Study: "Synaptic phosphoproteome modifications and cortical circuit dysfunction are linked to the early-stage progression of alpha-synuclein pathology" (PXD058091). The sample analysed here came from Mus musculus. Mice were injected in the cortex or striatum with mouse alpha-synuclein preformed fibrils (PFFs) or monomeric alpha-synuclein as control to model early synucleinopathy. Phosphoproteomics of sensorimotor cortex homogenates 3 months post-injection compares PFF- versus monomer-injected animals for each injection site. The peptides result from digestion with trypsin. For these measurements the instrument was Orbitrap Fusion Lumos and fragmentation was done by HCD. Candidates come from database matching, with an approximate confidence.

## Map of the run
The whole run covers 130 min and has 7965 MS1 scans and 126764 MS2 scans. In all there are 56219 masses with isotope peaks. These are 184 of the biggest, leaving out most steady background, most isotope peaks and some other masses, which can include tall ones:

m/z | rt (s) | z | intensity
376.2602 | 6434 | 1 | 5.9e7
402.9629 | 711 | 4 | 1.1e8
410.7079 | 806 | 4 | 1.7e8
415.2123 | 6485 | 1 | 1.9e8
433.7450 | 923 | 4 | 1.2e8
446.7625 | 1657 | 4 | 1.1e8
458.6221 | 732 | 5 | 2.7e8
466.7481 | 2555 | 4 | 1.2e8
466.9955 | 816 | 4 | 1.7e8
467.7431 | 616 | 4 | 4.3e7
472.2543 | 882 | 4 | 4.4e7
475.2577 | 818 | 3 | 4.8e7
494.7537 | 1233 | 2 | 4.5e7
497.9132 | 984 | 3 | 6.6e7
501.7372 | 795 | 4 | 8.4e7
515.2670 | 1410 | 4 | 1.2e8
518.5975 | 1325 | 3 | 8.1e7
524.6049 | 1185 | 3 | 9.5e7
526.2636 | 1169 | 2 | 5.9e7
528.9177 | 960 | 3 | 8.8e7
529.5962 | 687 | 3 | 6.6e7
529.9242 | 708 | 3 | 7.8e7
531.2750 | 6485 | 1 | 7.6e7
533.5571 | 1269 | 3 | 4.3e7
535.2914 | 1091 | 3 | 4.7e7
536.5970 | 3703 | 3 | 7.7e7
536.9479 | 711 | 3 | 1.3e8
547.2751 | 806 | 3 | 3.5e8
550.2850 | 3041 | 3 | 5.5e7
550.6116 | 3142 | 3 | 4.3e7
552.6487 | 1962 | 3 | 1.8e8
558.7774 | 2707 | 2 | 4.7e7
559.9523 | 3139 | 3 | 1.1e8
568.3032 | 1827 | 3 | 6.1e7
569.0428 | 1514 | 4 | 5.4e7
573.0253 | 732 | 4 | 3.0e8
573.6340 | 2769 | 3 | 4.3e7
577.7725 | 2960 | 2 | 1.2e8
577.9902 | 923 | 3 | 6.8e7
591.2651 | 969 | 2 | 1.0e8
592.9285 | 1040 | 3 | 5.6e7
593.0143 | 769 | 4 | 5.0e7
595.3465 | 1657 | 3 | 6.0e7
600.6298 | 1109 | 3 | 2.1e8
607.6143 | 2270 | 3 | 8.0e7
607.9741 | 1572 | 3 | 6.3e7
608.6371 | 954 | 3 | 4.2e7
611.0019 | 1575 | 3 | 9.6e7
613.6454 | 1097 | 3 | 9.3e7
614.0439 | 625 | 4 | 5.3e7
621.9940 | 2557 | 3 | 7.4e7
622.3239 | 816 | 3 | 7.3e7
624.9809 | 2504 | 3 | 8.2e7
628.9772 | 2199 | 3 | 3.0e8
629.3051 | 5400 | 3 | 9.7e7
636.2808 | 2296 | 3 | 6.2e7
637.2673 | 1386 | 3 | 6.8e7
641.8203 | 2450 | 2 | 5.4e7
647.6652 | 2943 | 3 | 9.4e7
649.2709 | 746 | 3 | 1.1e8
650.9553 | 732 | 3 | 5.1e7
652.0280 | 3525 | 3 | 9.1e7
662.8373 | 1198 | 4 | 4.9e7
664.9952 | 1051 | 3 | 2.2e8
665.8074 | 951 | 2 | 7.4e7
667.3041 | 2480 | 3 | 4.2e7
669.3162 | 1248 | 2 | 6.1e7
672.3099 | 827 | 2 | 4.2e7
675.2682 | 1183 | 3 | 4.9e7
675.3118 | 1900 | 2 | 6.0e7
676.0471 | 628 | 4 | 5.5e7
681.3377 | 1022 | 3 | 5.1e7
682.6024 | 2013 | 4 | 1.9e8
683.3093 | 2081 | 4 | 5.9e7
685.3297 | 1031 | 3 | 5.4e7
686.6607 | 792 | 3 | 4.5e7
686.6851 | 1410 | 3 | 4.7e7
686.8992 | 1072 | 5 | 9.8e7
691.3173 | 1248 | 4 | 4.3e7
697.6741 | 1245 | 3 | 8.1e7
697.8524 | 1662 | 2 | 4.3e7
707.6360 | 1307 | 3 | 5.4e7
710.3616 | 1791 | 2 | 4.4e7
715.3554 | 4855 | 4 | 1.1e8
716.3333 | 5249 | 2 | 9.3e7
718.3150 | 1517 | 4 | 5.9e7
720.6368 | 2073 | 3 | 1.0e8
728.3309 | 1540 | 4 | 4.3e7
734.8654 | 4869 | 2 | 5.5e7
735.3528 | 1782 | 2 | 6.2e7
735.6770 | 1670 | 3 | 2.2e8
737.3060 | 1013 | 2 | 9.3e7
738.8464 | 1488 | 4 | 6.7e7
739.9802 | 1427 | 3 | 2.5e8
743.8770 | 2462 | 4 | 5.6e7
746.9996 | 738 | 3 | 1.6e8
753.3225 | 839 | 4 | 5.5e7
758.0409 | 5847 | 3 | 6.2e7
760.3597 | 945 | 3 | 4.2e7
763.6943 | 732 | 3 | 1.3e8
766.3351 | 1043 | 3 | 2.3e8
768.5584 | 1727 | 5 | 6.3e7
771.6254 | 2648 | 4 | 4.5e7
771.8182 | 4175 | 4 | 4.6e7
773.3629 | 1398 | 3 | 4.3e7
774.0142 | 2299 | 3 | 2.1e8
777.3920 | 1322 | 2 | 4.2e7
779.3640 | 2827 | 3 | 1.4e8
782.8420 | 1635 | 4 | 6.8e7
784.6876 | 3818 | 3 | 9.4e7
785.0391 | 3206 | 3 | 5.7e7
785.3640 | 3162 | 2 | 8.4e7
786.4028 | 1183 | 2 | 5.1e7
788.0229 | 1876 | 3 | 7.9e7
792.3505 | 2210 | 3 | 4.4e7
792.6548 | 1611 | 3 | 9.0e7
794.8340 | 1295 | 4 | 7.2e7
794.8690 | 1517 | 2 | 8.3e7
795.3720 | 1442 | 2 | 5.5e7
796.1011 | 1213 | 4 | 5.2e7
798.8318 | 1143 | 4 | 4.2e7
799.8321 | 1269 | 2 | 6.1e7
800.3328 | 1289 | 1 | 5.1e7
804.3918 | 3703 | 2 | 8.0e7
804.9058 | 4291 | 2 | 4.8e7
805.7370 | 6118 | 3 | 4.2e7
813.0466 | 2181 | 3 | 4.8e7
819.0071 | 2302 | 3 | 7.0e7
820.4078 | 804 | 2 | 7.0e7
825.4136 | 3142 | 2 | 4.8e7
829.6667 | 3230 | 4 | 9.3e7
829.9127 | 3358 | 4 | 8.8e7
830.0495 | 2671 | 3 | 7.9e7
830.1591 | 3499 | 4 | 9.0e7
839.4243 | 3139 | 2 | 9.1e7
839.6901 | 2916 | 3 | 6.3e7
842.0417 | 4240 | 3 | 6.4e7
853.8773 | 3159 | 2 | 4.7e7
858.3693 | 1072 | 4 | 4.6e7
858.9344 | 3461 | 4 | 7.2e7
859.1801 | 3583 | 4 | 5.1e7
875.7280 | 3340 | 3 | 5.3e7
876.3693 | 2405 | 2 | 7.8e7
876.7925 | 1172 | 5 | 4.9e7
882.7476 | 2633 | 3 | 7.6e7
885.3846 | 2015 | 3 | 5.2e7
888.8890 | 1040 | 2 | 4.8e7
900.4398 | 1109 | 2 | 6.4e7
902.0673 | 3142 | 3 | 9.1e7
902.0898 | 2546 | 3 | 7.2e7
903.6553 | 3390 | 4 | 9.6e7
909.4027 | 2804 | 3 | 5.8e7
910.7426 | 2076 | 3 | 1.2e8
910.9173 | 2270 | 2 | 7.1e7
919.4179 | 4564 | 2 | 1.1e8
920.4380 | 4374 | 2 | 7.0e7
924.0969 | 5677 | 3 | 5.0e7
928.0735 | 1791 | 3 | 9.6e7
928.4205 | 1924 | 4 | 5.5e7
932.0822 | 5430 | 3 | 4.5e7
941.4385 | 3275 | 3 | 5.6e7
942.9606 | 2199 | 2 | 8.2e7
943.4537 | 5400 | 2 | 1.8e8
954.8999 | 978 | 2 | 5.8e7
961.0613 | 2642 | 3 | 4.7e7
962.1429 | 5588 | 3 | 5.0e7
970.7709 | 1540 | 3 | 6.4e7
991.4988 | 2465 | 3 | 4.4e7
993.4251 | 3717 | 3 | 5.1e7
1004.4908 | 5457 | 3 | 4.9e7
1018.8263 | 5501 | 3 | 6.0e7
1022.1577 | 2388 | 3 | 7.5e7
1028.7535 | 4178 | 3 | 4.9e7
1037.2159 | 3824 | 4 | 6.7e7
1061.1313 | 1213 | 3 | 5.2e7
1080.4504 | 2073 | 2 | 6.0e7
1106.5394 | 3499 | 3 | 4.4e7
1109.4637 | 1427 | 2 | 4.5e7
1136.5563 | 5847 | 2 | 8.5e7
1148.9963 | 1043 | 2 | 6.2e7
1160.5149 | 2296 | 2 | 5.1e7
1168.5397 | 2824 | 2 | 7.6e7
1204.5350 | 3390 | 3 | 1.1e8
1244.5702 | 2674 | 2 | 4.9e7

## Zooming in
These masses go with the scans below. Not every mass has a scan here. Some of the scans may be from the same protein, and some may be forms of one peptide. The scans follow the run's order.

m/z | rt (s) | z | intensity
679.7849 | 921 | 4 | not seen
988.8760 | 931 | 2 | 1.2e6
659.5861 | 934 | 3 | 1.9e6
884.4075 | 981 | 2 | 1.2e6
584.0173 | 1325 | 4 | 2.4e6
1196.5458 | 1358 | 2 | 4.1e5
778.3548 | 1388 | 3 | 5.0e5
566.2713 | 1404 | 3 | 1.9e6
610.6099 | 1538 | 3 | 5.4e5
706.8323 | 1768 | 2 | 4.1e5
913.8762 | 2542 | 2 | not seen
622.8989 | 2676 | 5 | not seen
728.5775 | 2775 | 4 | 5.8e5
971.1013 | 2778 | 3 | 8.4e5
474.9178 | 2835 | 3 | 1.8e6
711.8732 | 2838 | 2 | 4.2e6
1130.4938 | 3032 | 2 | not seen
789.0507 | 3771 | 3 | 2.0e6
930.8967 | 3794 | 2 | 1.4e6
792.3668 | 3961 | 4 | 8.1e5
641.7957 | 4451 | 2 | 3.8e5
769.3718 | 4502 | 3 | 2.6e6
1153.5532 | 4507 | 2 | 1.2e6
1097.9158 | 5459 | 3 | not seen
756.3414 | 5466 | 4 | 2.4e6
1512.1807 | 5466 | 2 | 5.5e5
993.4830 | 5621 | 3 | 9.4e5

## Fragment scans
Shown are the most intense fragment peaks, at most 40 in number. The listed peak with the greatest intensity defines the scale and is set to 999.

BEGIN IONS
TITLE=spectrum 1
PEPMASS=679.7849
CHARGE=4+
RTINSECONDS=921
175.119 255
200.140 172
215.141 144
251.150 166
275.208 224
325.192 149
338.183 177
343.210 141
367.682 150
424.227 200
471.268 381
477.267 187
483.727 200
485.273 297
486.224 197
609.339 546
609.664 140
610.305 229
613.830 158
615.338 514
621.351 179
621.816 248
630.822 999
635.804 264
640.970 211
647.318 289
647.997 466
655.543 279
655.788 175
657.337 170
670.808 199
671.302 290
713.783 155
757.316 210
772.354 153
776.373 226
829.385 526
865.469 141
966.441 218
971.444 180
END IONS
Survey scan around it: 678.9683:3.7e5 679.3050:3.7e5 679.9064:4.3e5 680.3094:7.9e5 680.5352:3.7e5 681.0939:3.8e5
Best candidate: LHRIET(ph)DEESC(cam)DNAHGDADQPAR
Chance of being right: 0.75
Lower-ranked matches: LHRIETDEES(ph)C(cam)DNAHGDADQPAR, 0.20
Source protein: Remodeling and spacing factor 1 (Rsf1, E9PWW9)
Identified fragments, assuming the first:
mz,ion
175.119,y1
251.150,b2
325.192,b5++
343.210,y3
424.227,b7-H3PO4++
471.268,y4
483.727,y9++
657.337,y6
713.783,y13++
757.316,y14++
772.354,y7
829.385,y8
966.441,y9

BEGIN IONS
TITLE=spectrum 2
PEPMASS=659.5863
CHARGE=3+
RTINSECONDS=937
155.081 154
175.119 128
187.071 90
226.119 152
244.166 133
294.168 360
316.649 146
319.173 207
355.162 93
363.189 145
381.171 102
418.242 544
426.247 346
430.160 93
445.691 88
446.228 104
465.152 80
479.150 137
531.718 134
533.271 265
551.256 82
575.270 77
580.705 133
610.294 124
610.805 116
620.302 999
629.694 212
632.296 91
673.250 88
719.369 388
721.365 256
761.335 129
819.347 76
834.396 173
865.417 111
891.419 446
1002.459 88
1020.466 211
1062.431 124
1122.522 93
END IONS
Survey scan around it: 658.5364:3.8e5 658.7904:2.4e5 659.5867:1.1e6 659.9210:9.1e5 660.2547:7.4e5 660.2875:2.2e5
Best candidate: RHS(ph)T(ph)EGEEGDVSDVGSR
Chance of being right: 0.99
Source protein: F-box only protein 41 (Fbxo41, Q6NS60)
Identified fragments:
mz,ion
175.119,y1
187.071,internal EG
294.168,b2
319.173,y3
363.189,b3-H3PO4
418.242,y4
430.160,b7-H3PO4++
479.150,b7++
533.271,y5
580.705,b10-H3PO4++
620.302,y6
629.694,b10++
673.250,b5-H3PO4
719.369,y7
834.396,y8
891.419,y9
1002.459,y10-H2O
1020.466,y10

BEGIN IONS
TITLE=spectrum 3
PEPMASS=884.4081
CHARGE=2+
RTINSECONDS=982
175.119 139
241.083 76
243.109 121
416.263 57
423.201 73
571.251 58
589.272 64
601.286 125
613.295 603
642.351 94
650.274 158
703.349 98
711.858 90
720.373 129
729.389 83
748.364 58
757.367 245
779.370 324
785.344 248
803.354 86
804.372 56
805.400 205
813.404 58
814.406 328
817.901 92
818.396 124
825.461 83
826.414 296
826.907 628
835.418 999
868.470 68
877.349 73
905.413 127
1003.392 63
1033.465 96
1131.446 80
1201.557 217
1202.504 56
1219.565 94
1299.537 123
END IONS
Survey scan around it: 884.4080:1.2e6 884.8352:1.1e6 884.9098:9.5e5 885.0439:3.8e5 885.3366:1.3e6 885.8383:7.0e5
Best candidate: TES(ph)RDVDSRPEIQR
Chance of being right: 0.45
Lower-ranked matches: TESRDVDS(ph)RPEIQR, 0.30; T(ph)ESRDVDSRPEIQR, 0.10
Source protein: CKLF-like MARVEL transmembrane domain-containing protein 4 (Cmtm4, Q8CJ61)
Identified fragments, assuming the first:
mz,ion
175.119,y1
416.263,y3
571.251,b5-H3PO4
642.351,y5
720.373,y12-H3PO4++
748.364,b13-H3PO4++
785.344,b7-H3PO4
835.418,precursor-H3PO4++
868.470,y7-NH3

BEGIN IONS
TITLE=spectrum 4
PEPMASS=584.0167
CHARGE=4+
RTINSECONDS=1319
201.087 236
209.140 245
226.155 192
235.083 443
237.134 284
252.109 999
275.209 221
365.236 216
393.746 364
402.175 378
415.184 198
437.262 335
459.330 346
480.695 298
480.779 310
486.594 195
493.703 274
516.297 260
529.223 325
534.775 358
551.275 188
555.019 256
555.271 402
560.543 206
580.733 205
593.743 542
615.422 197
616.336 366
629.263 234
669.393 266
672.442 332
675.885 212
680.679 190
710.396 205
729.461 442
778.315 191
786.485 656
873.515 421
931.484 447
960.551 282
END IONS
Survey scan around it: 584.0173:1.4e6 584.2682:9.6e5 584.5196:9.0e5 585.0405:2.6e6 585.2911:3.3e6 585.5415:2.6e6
Best candidate: NHPGSDTS(ph)PEAEASSGGGGVALKK
Chance of being right: 0.55
Lower-ranked matches: NHPGS(ph)DTSPEAEASSGGGGVALKK, 0.25; NHPGSDT(ph)SPEAEASSGGGGVALKK, 0.20
Source protein: Large neutral amino acids transporter small subunit 2 (Slc7a8, Q9QXW9)
Identified fragments, assuming the first:
mz,ion
201.087,internal EA
235.083,b2-NH3
252.109,b2
275.209,y2
365.236,y8++
393.746,y9++
437.262,y10++
459.330,y4
480.779,y11++
486.594,y16+++
516.297,y12++
615.422,y6
616.336,y14++
672.442,y7
729.461,y8
778.315,b8-H3PO4
786.485,y9
873.515,y10
960.551,y11

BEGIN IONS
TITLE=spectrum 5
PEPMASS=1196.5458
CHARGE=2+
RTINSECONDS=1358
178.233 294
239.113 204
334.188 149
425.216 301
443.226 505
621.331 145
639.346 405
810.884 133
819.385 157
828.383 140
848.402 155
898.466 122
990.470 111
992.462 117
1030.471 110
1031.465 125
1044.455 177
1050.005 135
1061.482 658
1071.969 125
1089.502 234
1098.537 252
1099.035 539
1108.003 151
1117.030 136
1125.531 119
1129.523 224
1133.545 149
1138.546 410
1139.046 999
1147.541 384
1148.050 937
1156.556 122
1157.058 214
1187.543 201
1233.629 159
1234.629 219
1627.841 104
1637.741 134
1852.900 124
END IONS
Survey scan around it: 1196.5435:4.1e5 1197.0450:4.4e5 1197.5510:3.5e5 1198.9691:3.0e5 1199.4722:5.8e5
Best candidate: TISSSSERGSS(ph)PTHSATPVHTSV
Chance of being right: 0.85
Lower-ranked matches: something else, 0.15
Source protein: Phosphatidylinositol-3-phosphate phosphatase MTMR1 (Mtmr1, Q9Z2C4)
Identified fragments:
mz,ion
334.188,internal PVH
425.216,y4-H2O
443.226,y4
621.331,y6-H2O
639.346,y6
828.383,b17-H3PO4++
848.402,b8
898.466,y9
992.462,b10
1061.482,b11-H3PO4
1147.541,precursor-H3PO4++
1148.050,precursor-H3PO4++ 13C
1187.543,precursor-H2O++
1233.629,y12
1234.629,y12 13C

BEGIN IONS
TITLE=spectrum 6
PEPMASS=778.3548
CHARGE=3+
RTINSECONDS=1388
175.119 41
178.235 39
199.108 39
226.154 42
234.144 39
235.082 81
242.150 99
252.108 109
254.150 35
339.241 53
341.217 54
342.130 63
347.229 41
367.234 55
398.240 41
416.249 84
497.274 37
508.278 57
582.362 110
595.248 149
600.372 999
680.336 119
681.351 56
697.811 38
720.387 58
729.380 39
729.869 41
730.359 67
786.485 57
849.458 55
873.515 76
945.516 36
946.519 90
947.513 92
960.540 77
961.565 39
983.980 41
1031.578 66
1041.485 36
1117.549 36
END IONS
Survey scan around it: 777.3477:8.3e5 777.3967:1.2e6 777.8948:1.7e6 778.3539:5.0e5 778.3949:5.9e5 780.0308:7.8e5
Best candidate: NHPGSDTS(ph)PEAEASSGGGGVALKK
Chance of being right: 0.60
Lower-ranked matches: NHPGS(ph)DTSPEAEASSGGGGVALKK, 0.20; NHPGSDT(ph)SPEAEASSGGGGVALKK, 0.10
Source protein: Large neutral amino acids transporter small subunit 2 (Slc7a8, Q9QXW9)
Identified fragments, assuming the first:
mz,ion
235.082,b2-NH3
252.108,b2
720.387,y16-H2O++
729.380,y16++
786.485,y9
873.515,y10
960.540,y11
1031.578,y12
1041.485,y22++

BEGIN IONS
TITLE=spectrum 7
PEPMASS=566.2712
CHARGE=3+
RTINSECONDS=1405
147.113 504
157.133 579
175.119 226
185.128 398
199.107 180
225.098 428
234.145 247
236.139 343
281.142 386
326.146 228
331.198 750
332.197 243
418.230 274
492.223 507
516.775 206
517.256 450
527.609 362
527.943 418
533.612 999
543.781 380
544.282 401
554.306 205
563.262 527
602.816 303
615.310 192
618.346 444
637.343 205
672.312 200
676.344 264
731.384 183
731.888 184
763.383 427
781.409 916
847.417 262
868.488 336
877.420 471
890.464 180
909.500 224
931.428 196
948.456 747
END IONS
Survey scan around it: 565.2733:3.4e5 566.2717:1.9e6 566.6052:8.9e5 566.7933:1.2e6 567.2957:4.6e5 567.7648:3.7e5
Best candidate: HSTPS(ph)PTKYSLSPSK
Chance of being right: 0.99
Source protein: E3 SUMO-protein ligase RanBP2 (Ranbp2, Q9ERU9)
Identified fragments:
mz,ion
147.113,y1
199.107,internal TP
225.098,b2
234.145,y2
326.146,b3
331.198,y3
418.230,y4
492.223,b5-H3PO4
533.612,precursor-H3PO4+++
554.306,y10++
618.346,y6
637.343,y12-H3PO4++
731.384,y14-H3PO4++
731.888,y14-H3PO4++ 13C
781.409,y7
909.500,y8

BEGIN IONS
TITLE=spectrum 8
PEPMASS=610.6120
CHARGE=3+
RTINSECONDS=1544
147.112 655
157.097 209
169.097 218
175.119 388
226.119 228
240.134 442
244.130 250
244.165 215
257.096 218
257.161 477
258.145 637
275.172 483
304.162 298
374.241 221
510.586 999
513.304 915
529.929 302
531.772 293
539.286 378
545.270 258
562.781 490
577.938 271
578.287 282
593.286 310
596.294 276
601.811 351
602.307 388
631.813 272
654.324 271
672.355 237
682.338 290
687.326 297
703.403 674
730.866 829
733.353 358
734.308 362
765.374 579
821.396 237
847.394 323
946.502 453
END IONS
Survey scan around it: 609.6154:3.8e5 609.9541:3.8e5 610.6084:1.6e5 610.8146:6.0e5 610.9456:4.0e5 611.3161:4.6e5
Best candidate: TTS(ph)PTAESVRPTESMR
Chance of being right: 0.85
Lower-ranked matches: something else, 0.15
Source protein: Hormone-sensitive lipase (Lipe, P54310)
Identified fragments:
mz,ion
175.119,y1
531.772,y9++
596.294,y10++
631.813,y11++
682.338,y12++
730.866,y13++
765.374,y14-H3PO4++

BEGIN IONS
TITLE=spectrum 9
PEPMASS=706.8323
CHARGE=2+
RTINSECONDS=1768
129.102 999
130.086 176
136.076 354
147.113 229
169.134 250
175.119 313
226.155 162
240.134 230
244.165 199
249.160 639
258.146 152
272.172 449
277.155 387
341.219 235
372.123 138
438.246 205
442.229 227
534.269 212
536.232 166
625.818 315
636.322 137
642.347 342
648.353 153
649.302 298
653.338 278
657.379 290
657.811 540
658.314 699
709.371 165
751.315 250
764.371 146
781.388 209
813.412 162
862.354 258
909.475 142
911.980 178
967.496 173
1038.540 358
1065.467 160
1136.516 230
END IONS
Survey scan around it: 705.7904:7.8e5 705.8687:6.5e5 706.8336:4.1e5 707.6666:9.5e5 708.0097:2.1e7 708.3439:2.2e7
Best candidate: YIASVQGSAPS(ph)PR
Chance of being right: 0.99
Source protein: E3 SUMO-protein ligase RanBP2 (Ranbp2, Q9ERU9)
Identified fragments:
mz,ion
136.076,Y immonium
175.119,y1
240.134,internal ASV-H2O
249.160,a2
258.146,internal ASV
272.172,y2
277.155,b2
438.246,y4-H3PO4
653.338,y7-H3PO4
751.315,y7
781.388,y8-H3PO4
862.354,y8-NH3
967.496,y10-H3PO4
1038.540,y11-H3PO4
1065.467,y10
1136.516,y11

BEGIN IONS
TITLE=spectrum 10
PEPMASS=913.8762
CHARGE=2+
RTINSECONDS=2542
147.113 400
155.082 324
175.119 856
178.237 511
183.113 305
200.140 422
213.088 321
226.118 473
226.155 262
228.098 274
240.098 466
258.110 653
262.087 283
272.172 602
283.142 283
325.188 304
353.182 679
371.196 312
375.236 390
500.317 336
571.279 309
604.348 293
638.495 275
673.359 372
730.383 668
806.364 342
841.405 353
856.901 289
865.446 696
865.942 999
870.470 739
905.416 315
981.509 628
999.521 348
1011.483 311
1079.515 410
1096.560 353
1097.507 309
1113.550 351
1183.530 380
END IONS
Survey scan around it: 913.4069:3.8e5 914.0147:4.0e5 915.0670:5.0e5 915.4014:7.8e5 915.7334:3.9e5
Best candidate: EQLM(ox)NS(ph)SLGS(ph)GTASLR
Chance of being right: 0.50
Lower-ranked matches: EQLM(ox)NSS(ph)LGS(ph)GTASLR, 0.50
Source protein: Disks large homolog 4 (Dlg4, Q62108)
Identified fragments, assuming the first:
mz,ion
175.119,y1
240.098,b2-H2O
258.110,b2
353.182,b3-H2O
371.196,b3
375.236,y3
604.348,y6
673.359,y7-H3PO4
730.383,y8-H3PO4
1097.507,y11-H3PO4

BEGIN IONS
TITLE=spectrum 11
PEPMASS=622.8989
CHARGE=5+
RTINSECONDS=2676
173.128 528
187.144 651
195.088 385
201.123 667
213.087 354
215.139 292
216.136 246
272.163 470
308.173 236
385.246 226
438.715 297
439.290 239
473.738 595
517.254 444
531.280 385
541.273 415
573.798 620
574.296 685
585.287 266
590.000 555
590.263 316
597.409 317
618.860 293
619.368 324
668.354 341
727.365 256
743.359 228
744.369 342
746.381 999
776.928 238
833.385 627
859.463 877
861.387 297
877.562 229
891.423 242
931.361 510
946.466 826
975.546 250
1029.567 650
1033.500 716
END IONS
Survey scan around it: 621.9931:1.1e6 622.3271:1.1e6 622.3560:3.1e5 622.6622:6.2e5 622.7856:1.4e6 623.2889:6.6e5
Best candidate: no reliable match

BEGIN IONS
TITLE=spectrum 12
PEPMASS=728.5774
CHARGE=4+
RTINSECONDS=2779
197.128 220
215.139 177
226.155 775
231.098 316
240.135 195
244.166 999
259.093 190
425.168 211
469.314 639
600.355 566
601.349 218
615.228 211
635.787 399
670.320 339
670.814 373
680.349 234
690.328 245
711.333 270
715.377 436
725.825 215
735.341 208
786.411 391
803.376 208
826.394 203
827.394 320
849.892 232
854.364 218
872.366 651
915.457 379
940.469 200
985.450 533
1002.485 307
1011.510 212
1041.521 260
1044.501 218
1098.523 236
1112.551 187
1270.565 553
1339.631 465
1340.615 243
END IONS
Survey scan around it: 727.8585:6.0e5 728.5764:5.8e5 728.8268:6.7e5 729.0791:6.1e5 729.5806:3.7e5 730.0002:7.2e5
Best candidate: QADSETKEIITEEPS(ph)EEEADMPKPK
Chance of being right: 0.85
Lower-ranked matches: something else, 0.15
Source protein: Nucleolar RNA helicase 2 (Ddx21, Q9JIK5)
Identified fragments:
mz,ion
197.128,internal IT-H2O
215.139,internal IT
226.155,y2-H2O
231.098,internal ET
244.166,y2
259.093,internal EE
469.314,y4
600.355,y5
615.228,b6-NH3
670.320,y12-H3PO4++
715.377,y6
786.411,y7
849.892,y15-H3PO4++
872.366,b8-NH3
915.457,y8
985.450,b9-NH3
1002.485,b9
1044.501,y9
1098.523,b10-NH3
1339.631,y12-H3PO4

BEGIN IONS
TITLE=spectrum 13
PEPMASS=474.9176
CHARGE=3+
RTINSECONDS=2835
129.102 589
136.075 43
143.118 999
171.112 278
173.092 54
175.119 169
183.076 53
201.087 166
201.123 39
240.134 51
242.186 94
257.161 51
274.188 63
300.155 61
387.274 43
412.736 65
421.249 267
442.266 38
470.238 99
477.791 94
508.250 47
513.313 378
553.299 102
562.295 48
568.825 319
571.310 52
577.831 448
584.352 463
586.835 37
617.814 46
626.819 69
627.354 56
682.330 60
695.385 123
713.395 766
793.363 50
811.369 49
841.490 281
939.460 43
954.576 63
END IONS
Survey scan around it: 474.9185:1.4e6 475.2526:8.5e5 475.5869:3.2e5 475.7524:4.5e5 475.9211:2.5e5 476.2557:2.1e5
Best candidate: AVEALKEAGS(ph)IVR
Chance of being right: 0.99
Source protein: Disks large homolog 4 (Dlg4, Q62108) (or a close relative)
Identified fragments:
mz,ion
143.118,a2
171.112,b2
173.092,internal EA-CO
175.119,y1
183.076,internal EA-H2O
201.087,internal EA
242.186,internal LK
257.161,y2-NH3
274.188,y2
300.155,b3
387.274,y3
421.249,y8-H3PO4++
442.266,internal EALK
470.238,y8++
477.791,y9-H3PO4++
513.313,y5-H3PO4
553.299,y10-H2O++
562.295,y10++
577.831,y11-H3PO4++
584.352,y6-H3PO4
617.814,y11-H2O++
626.819,y11++
627.354,y12-H3PO4++
682.330,y6
713.395,y7-H3PO4
793.363,y7-H2O
811.369,y7
841.490,y8-H3PO4
939.460,y8
954.576,y9-H3PO4

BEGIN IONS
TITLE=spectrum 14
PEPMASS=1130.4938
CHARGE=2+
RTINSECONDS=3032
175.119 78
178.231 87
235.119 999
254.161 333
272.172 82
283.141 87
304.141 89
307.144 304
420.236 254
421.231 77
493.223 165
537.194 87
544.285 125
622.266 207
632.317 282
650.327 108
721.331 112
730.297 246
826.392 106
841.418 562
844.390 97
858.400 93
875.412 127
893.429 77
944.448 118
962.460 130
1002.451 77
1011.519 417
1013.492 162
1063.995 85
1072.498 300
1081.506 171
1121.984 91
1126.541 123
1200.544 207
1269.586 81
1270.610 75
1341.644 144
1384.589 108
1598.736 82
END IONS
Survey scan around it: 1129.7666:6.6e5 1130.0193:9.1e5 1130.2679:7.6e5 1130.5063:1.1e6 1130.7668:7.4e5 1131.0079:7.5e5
Best candidate: HPSIETLDS(ph)PTGSHVEWC(cam)K
Chance of being right: 0.98
Source protein: Phosphatidylinositol-3-phosphate phosphatase MTMR1 (Mtmr1, Q9Z2C4)
Identified fragments:
mz,ion
235.119,b2
304.141,b3-H2O
307.144,y2
493.223,y3
622.266,y4
721.331,y5
858.400,y6
875.412,b8-H2O
893.429,b8
962.460,b9-H3PO4
1002.451,y8
1081.506,precursor-H3PO4++
1121.984,precursor-NH3++
1200.544,y10
1269.586,y11-H3PO4
1384.589,b13-H2O
1598.736,y14-H3PO4

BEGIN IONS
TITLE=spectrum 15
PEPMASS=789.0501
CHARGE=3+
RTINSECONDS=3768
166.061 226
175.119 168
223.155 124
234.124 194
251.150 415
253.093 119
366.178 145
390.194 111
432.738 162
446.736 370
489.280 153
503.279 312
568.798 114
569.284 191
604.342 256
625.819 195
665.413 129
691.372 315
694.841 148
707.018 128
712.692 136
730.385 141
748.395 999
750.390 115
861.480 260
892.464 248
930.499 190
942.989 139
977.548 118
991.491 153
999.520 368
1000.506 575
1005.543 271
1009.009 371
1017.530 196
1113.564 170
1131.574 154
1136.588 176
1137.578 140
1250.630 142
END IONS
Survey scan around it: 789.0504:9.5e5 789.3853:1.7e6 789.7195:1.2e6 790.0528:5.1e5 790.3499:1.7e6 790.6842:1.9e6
Best candidate: IHDLREQLMNSS(ph)LGSGTASLR
Chance of being right: 0.95
Source protein: Disks large homolog 4 (Dlg4, Q62108)
Identified fragments:
mz,ion
175.119,y1
223.155,a2
251.150,b2
253.093,internal HD
366.178,b3
446.736,b7++
503.279,b8++
568.798,b9++
604.342,y6
625.819,b10++
691.372,y7
730.385,y8-H2O
748.395,y8
861.480,y9
892.464,b7
930.499,y10-H3PO4
977.548,a8
1005.543,b8
1009.009,y19-H3PO4++
1017.530,y11-H3PO4
1131.574,y12-H3PO4
1136.588,b9
1250.630,b10

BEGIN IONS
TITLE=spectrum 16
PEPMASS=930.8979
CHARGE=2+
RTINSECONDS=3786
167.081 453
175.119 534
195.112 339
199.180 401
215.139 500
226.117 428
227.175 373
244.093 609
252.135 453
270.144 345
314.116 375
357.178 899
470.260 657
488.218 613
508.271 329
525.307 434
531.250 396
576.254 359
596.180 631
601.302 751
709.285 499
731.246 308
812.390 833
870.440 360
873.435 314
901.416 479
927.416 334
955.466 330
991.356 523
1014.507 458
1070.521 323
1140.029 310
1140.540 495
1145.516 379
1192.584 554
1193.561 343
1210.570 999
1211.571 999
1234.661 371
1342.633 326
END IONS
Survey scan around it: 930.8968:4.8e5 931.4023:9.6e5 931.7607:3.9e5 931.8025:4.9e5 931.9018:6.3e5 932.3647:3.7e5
Best candidate: ILDQMPATPSS(ph)PM(ox)YVD
Chance of being right: 0.80
Lower-ranked matches: ILDQMPATPS(ph)SPM(ox)YVD, 0.05; something else, 0.15
Source protein: Dual specificity mitogen-activated protein kinase kinase 4 (Map2k4, P47809)
Identified fragments, assuming the first:
mz,ion
199.180,a2
227.175,b2
470.260,b4
601.302,b5
709.285,y6-H3PO4
870.440,b8
991.356,y8

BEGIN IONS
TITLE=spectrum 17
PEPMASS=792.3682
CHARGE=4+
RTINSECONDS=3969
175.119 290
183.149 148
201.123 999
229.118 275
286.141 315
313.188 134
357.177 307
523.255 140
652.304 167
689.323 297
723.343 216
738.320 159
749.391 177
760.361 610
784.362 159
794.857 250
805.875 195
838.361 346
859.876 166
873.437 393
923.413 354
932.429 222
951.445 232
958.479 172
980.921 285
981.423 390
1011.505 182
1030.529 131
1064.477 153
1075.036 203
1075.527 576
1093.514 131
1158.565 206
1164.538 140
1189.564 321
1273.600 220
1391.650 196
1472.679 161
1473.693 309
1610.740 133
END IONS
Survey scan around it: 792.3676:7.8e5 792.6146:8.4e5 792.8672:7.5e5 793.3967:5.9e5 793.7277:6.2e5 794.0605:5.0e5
Best candidate: KKSEPSS(ph)PDHGSSAIEQDLAALDAEM(ox)TQK
Chance of being right: 0.50
Lower-ranked matches: KKSEPS(ph)SPDHGSSAIEQDLAALDAEM(ox)TQK, 0.15; KKS(ph)EPSSPDHGSSAIEQDLAALDAEM(ox)TQK, 0.15; KKSEPSSPDHGS(ph)SAIEQDLAALDAEM(ox)TQK, 0.05; something else, 0.15
Source protein: 1-phosphatidylinositol 4,5-bisphosphate phosphodiesterase beta-1 (Plcb1, Q9Z1B3)
Identified fragments, assuming the first:
mz,ion
357.177,internal QDL
523.255,y4
652.304,y5
689.323,b14-H3PO4++
723.343,y6
738.320,b14++
794.857,b15++
838.361,y7
923.413,b17++
951.445,y8
980.921,b18++
981.423,b18++ 13C
1064.477,b20-NH3++
1075.527,b10-H3PO4
1093.514,y10
1189.564,y11-NH3
1273.600,b25-H3PO4++

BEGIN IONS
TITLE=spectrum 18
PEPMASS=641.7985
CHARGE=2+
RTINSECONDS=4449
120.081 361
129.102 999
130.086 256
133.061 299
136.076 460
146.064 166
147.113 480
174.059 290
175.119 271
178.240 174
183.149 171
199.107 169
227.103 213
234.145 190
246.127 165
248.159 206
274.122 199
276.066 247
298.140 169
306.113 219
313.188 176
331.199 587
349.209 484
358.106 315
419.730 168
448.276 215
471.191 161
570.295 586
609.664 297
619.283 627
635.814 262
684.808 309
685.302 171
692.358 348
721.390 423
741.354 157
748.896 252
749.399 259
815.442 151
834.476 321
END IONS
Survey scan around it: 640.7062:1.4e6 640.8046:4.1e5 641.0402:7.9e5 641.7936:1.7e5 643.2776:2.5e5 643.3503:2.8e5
Best candidate: (ac)-MDC(cam)LC(cam)IVTTK
Chance of being right: 0.99
Source protein: Disks large homolog 4 (Dlg4, Q62108)
Identified fragments:
mz,ion
129.102,y1-H2O
130.086,y1-NH3
146.064,a1
147.113,y1
174.059,b1
248.159,y2
331.199,y3-H2O
349.209,y3
448.276,y4
721.390,y6
834.476,y7

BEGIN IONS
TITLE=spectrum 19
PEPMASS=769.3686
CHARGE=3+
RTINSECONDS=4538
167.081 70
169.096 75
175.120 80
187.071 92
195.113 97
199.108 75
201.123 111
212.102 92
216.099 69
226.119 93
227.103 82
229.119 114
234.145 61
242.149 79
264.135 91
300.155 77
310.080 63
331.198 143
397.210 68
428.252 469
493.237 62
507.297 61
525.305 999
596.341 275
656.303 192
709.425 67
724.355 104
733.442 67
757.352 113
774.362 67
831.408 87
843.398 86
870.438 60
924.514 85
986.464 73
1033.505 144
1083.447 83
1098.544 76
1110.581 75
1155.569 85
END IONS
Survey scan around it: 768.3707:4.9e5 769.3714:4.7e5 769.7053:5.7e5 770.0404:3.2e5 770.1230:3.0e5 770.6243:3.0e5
Best candidate: AAS(ph)PPSYTLDLGESQLAPPPSK
Chance of being right: 0.95
Source protein: Striatin-interacting proteins 2 (Strip2, Q8C9H6)
Identified fragments:
mz,ion
169.096,internal AP
187.071,internal GE
195.113,internal PP
201.123,internal LD-CO
212.102,b3-H3PO4
216.099,internal SQ
229.119,internal LD
234.145,y2
242.149,internal QL
300.155,internal LGE
310.080,b3
331.198,y3
428.252,y4
493.237,b6-H3PO4
507.297,y5-H2O
525.305,y5
596.341,y6
656.303,b7-H3PO4
709.425,y7
757.352,b8-H3PO4
870.438,b9-H3PO4
924.514,y9
1083.447,b10
1098.544,b11-H3PO4
1110.581,y11
1155.569,b12-H3PO4

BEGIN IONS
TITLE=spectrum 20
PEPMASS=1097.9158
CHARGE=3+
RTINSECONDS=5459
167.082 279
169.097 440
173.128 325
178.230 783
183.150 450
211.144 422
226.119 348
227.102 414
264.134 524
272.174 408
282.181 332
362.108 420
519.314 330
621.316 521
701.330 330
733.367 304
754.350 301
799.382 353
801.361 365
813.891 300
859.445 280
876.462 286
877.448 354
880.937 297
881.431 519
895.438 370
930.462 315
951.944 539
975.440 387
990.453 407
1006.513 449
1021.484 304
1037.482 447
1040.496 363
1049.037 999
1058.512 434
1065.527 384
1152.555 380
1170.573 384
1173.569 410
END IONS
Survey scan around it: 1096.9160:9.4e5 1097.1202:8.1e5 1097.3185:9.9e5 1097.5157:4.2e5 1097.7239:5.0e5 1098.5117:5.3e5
Best candidate: not identified

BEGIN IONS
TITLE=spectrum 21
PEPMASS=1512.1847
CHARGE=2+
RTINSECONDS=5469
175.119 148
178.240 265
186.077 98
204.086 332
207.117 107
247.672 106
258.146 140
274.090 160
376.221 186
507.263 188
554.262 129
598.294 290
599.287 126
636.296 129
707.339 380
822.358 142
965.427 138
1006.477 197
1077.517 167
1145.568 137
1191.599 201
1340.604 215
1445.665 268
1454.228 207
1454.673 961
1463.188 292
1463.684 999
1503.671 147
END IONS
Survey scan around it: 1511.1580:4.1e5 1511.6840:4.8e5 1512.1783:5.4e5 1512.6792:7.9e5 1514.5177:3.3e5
Best candidate: KSEPSSPDHGS(ph)SAIEQDLAALDAEMTQK via the M+1 peak
Chance of being right: 0.40
Lower-ranked matches: KSEPSSPDHGSS(ph)AIEQDLAALDAEMTQK via the M+1 peak, 0.35; KSEPSS(ph)PDHGSSAIEQDLAALDAEMTQK via the M+1 peak, 0.05; something else, 0.20
Source protein: 1-phosphatidylinositol 4,5-bisphosphate phosphodiesterase beta-1 (Plcb1, Q9Z1B3), if the peptide is right
Identified fragments, assuming the first:
mz,ion
258.146,y2-NH3
376.221,y3
507.263,y4
636.296,y5
707.339,y6
822.358,y7
965.427,b9
1006.477,y9
1077.517,y10

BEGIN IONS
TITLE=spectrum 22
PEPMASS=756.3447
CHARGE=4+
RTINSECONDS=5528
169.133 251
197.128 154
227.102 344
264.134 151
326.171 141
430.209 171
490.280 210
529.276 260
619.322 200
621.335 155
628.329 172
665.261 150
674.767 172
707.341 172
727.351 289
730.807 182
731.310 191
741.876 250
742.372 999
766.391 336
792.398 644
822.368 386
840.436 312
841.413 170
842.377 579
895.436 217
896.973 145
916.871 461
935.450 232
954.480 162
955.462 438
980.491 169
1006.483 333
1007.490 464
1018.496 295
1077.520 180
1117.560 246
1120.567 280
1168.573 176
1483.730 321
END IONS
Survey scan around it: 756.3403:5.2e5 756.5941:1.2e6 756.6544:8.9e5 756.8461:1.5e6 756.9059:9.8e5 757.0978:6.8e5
Best candidate: KSEPSS(ph)PDHGSSAIEQDLAALDAEMTQK
Chance of being right: 0.40
Lower-ranked matches: KS(ph)EPSSPDHGSSAIEQDLAALDAEMTQK, 0.20; KSEPS(ph)SPDHGSSAIEQDLAALDAEMTQK, 0.15; KSEPSSPDHGSS(ph)AIEQDLAALDAEMTQK, 0.05; something else, 0.20
Source protein: 1-phosphatidylinositol 4,5-bisphosphate phosphodiesterase beta-1 (Plcb1, Q9Z1B3)
Identified fragments, assuming the first:
mz,ion
665.261,b13-H2O++
707.341,y6
730.807,b14++
731.310,b14++ 13C
822.368,y7
916.871,b17++
935.450,y8
1006.483,y9
1077.520,y10

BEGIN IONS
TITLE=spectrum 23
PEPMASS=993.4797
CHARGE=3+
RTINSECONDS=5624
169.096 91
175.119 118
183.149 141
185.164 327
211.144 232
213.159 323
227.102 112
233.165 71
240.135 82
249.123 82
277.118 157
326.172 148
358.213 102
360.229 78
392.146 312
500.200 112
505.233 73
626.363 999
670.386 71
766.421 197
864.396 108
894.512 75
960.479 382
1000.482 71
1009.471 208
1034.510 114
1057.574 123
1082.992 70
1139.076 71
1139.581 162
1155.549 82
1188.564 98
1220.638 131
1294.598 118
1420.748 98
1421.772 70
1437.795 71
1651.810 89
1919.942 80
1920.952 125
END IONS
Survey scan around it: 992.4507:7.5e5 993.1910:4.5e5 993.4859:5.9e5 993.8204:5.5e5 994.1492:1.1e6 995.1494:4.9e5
Best candidate: VLFEDPLFPATDDSLYYKGT(ph)PGPTVR
Chance of being right: 0.90
Source protein: Calpain-5 (Capn5, O08688)
Identified fragments:
mz,ion
169.096,internal PA
175.119,y1
183.149,internal PL-CO
185.164,a2
211.144,internal PL
213.159,b2
249.123,internal FE-CO
277.118,internal FE
326.172,internal DPL
358.213,y3-NH3
360.229,b3
392.146,internal FED
500.200,internal PATDD
626.363,y6
766.421,y8-H3PO4
864.396,y8
894.512,y9-H3PO4
960.479,y18-H3PO4++
1009.471,y18++
1057.574,y10-H3PO4
1082.992,y19++
1139.076,y21-H3PO4++
1139.581,y21-H3PO4++ 13C
1155.549,y10
1220.638,y11-H3PO4
1420.748,y13-H3PO4
1919.942,y18-H3PO4
1920.952,y18-H3PO4 13C

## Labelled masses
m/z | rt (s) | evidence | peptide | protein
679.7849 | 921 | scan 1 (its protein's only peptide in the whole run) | LHRIET(ph)DEESC(cam)DNAHGDADQPAR (site uncertain) | Rsf1 (rests on one peptide)
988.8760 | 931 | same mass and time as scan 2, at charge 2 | RHS(ph)T(ph)EGEEGDVSDVGSR | Fbxo41
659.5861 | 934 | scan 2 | RHS(ph)T(ph)EGEEGDVSDVGSR | Fbxo41
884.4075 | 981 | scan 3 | TES(ph)RDVDSRPEIQR (site uncertain) | Cmtm4
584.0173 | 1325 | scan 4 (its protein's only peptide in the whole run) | NHPGSDTS(ph)PEAEASSGGGGVALKK (site uncertain) | Slc7a8 (rests on one peptide)
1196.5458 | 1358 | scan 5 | TISSSSERGSS(ph)PTHSATPVHTSV | Mtmr1
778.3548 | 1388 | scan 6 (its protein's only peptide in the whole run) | NHPGSDTS(ph)PEAEASSGGGGVALKK (site uncertain) | Slc7a8 (rests on one peptide)
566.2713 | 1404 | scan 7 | HSTPS(ph)PTKYSLSPSK | Ranbp2
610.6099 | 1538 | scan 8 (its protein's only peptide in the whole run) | TTS(ph)PTAESVRPTESMR | Lipe (rests on one peptide)
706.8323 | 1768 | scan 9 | YIASVQGSAPS(ph)PR | Ranbp2
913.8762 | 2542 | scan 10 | EQLM(ox)NS(ph)SLGS(ph)GTASLR (site uncertain) | Dlg4
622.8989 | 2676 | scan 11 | unknown | -
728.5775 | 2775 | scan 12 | QADSETKEIITEEPS(ph)EEEADMPKPK | Ddx21
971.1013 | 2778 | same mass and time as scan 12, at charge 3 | QADSETKEIITEEPS(ph)EEEADMPKPK | Ddx21
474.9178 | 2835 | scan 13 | AVEALKEAGS(ph)IVR | Dlg4 (or a close relative)
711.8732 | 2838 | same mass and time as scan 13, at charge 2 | AVEALKEAGS(ph)IVR | Dlg4 (or a close relative)
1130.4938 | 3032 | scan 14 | HPSIETLDS(ph)PTGSHVEWC(cam)K | Mtmr1
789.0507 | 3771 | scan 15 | IHDLREQLMNSS(ph)LGSGTASLR | Dlg4
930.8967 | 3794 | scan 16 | ILDQMPATPSS(ph)PM(ox)YVD (site uncertain) | Map2k4
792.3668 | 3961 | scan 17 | KKSEPSS(ph)PDHGSSAIEQDLAALDAEM(ox)TQK (site uncertain) | Plcb1
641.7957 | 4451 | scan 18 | (ac)-MDC(cam)LC(cam)IVTTK | Dlg4
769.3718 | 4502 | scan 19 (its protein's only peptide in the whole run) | AAS(ph)PPSYTLDLGESQLAPPPSK | Strip2 (rests on one peptide)
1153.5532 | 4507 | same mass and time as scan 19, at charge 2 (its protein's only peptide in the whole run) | AAS(ph)PPSYTLDLGESQLAPPPSK | Strip2 (rests on one peptide)
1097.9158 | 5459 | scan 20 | unknown | -
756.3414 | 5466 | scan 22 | KSEPSS(ph)PDHGSSAIEQDLAALDAEMTQK (site uncertain) | Plcb1
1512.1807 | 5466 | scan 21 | KSEPSSPDHGS(ph)SAIEQDLAALDAEMTQK via the M+1 peak (only a guess) | Plcb1, if the peptide is right
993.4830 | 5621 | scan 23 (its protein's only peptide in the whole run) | VLFEDPLFPATDDSLYYKGT(ph)PGPTVR | Capn5 (rests on one peptide)

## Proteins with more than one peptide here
- Scans 5 and 14: 2 peptides of Phosphatidylinositol-3-phosphate phosphatase MTMR1 (Mtmr1, Q9Z2C4). These scans cover residues 45-63 and 647-669 of its 669 residues.
- Scans 7 and 9: 2 peptides of E3 SUMO-protein ligase RanBP2 (Ranbp2, Q9ERU9). These scans cover residues 11-23 and 777-791 of its 3053 residues.
- Scans 10, 13, 15 and 18: 4 peptides of Disks large homolog 4 (Dlg4, Q62108). These scans cover residues 1-10, 133-145 and 404-424 of its 724 residues. 1 of the peptides could also come from a close relative.
- Scans 17 and 22: 2 peptides of 1-phosphatidylinositol 4,5-bisphosphate phosphodiesterase beta-1 (Plcb1, Q9Z1B3). These scans cover residues 976-1004 of its 1216 residues. Scan 21 may belong here too.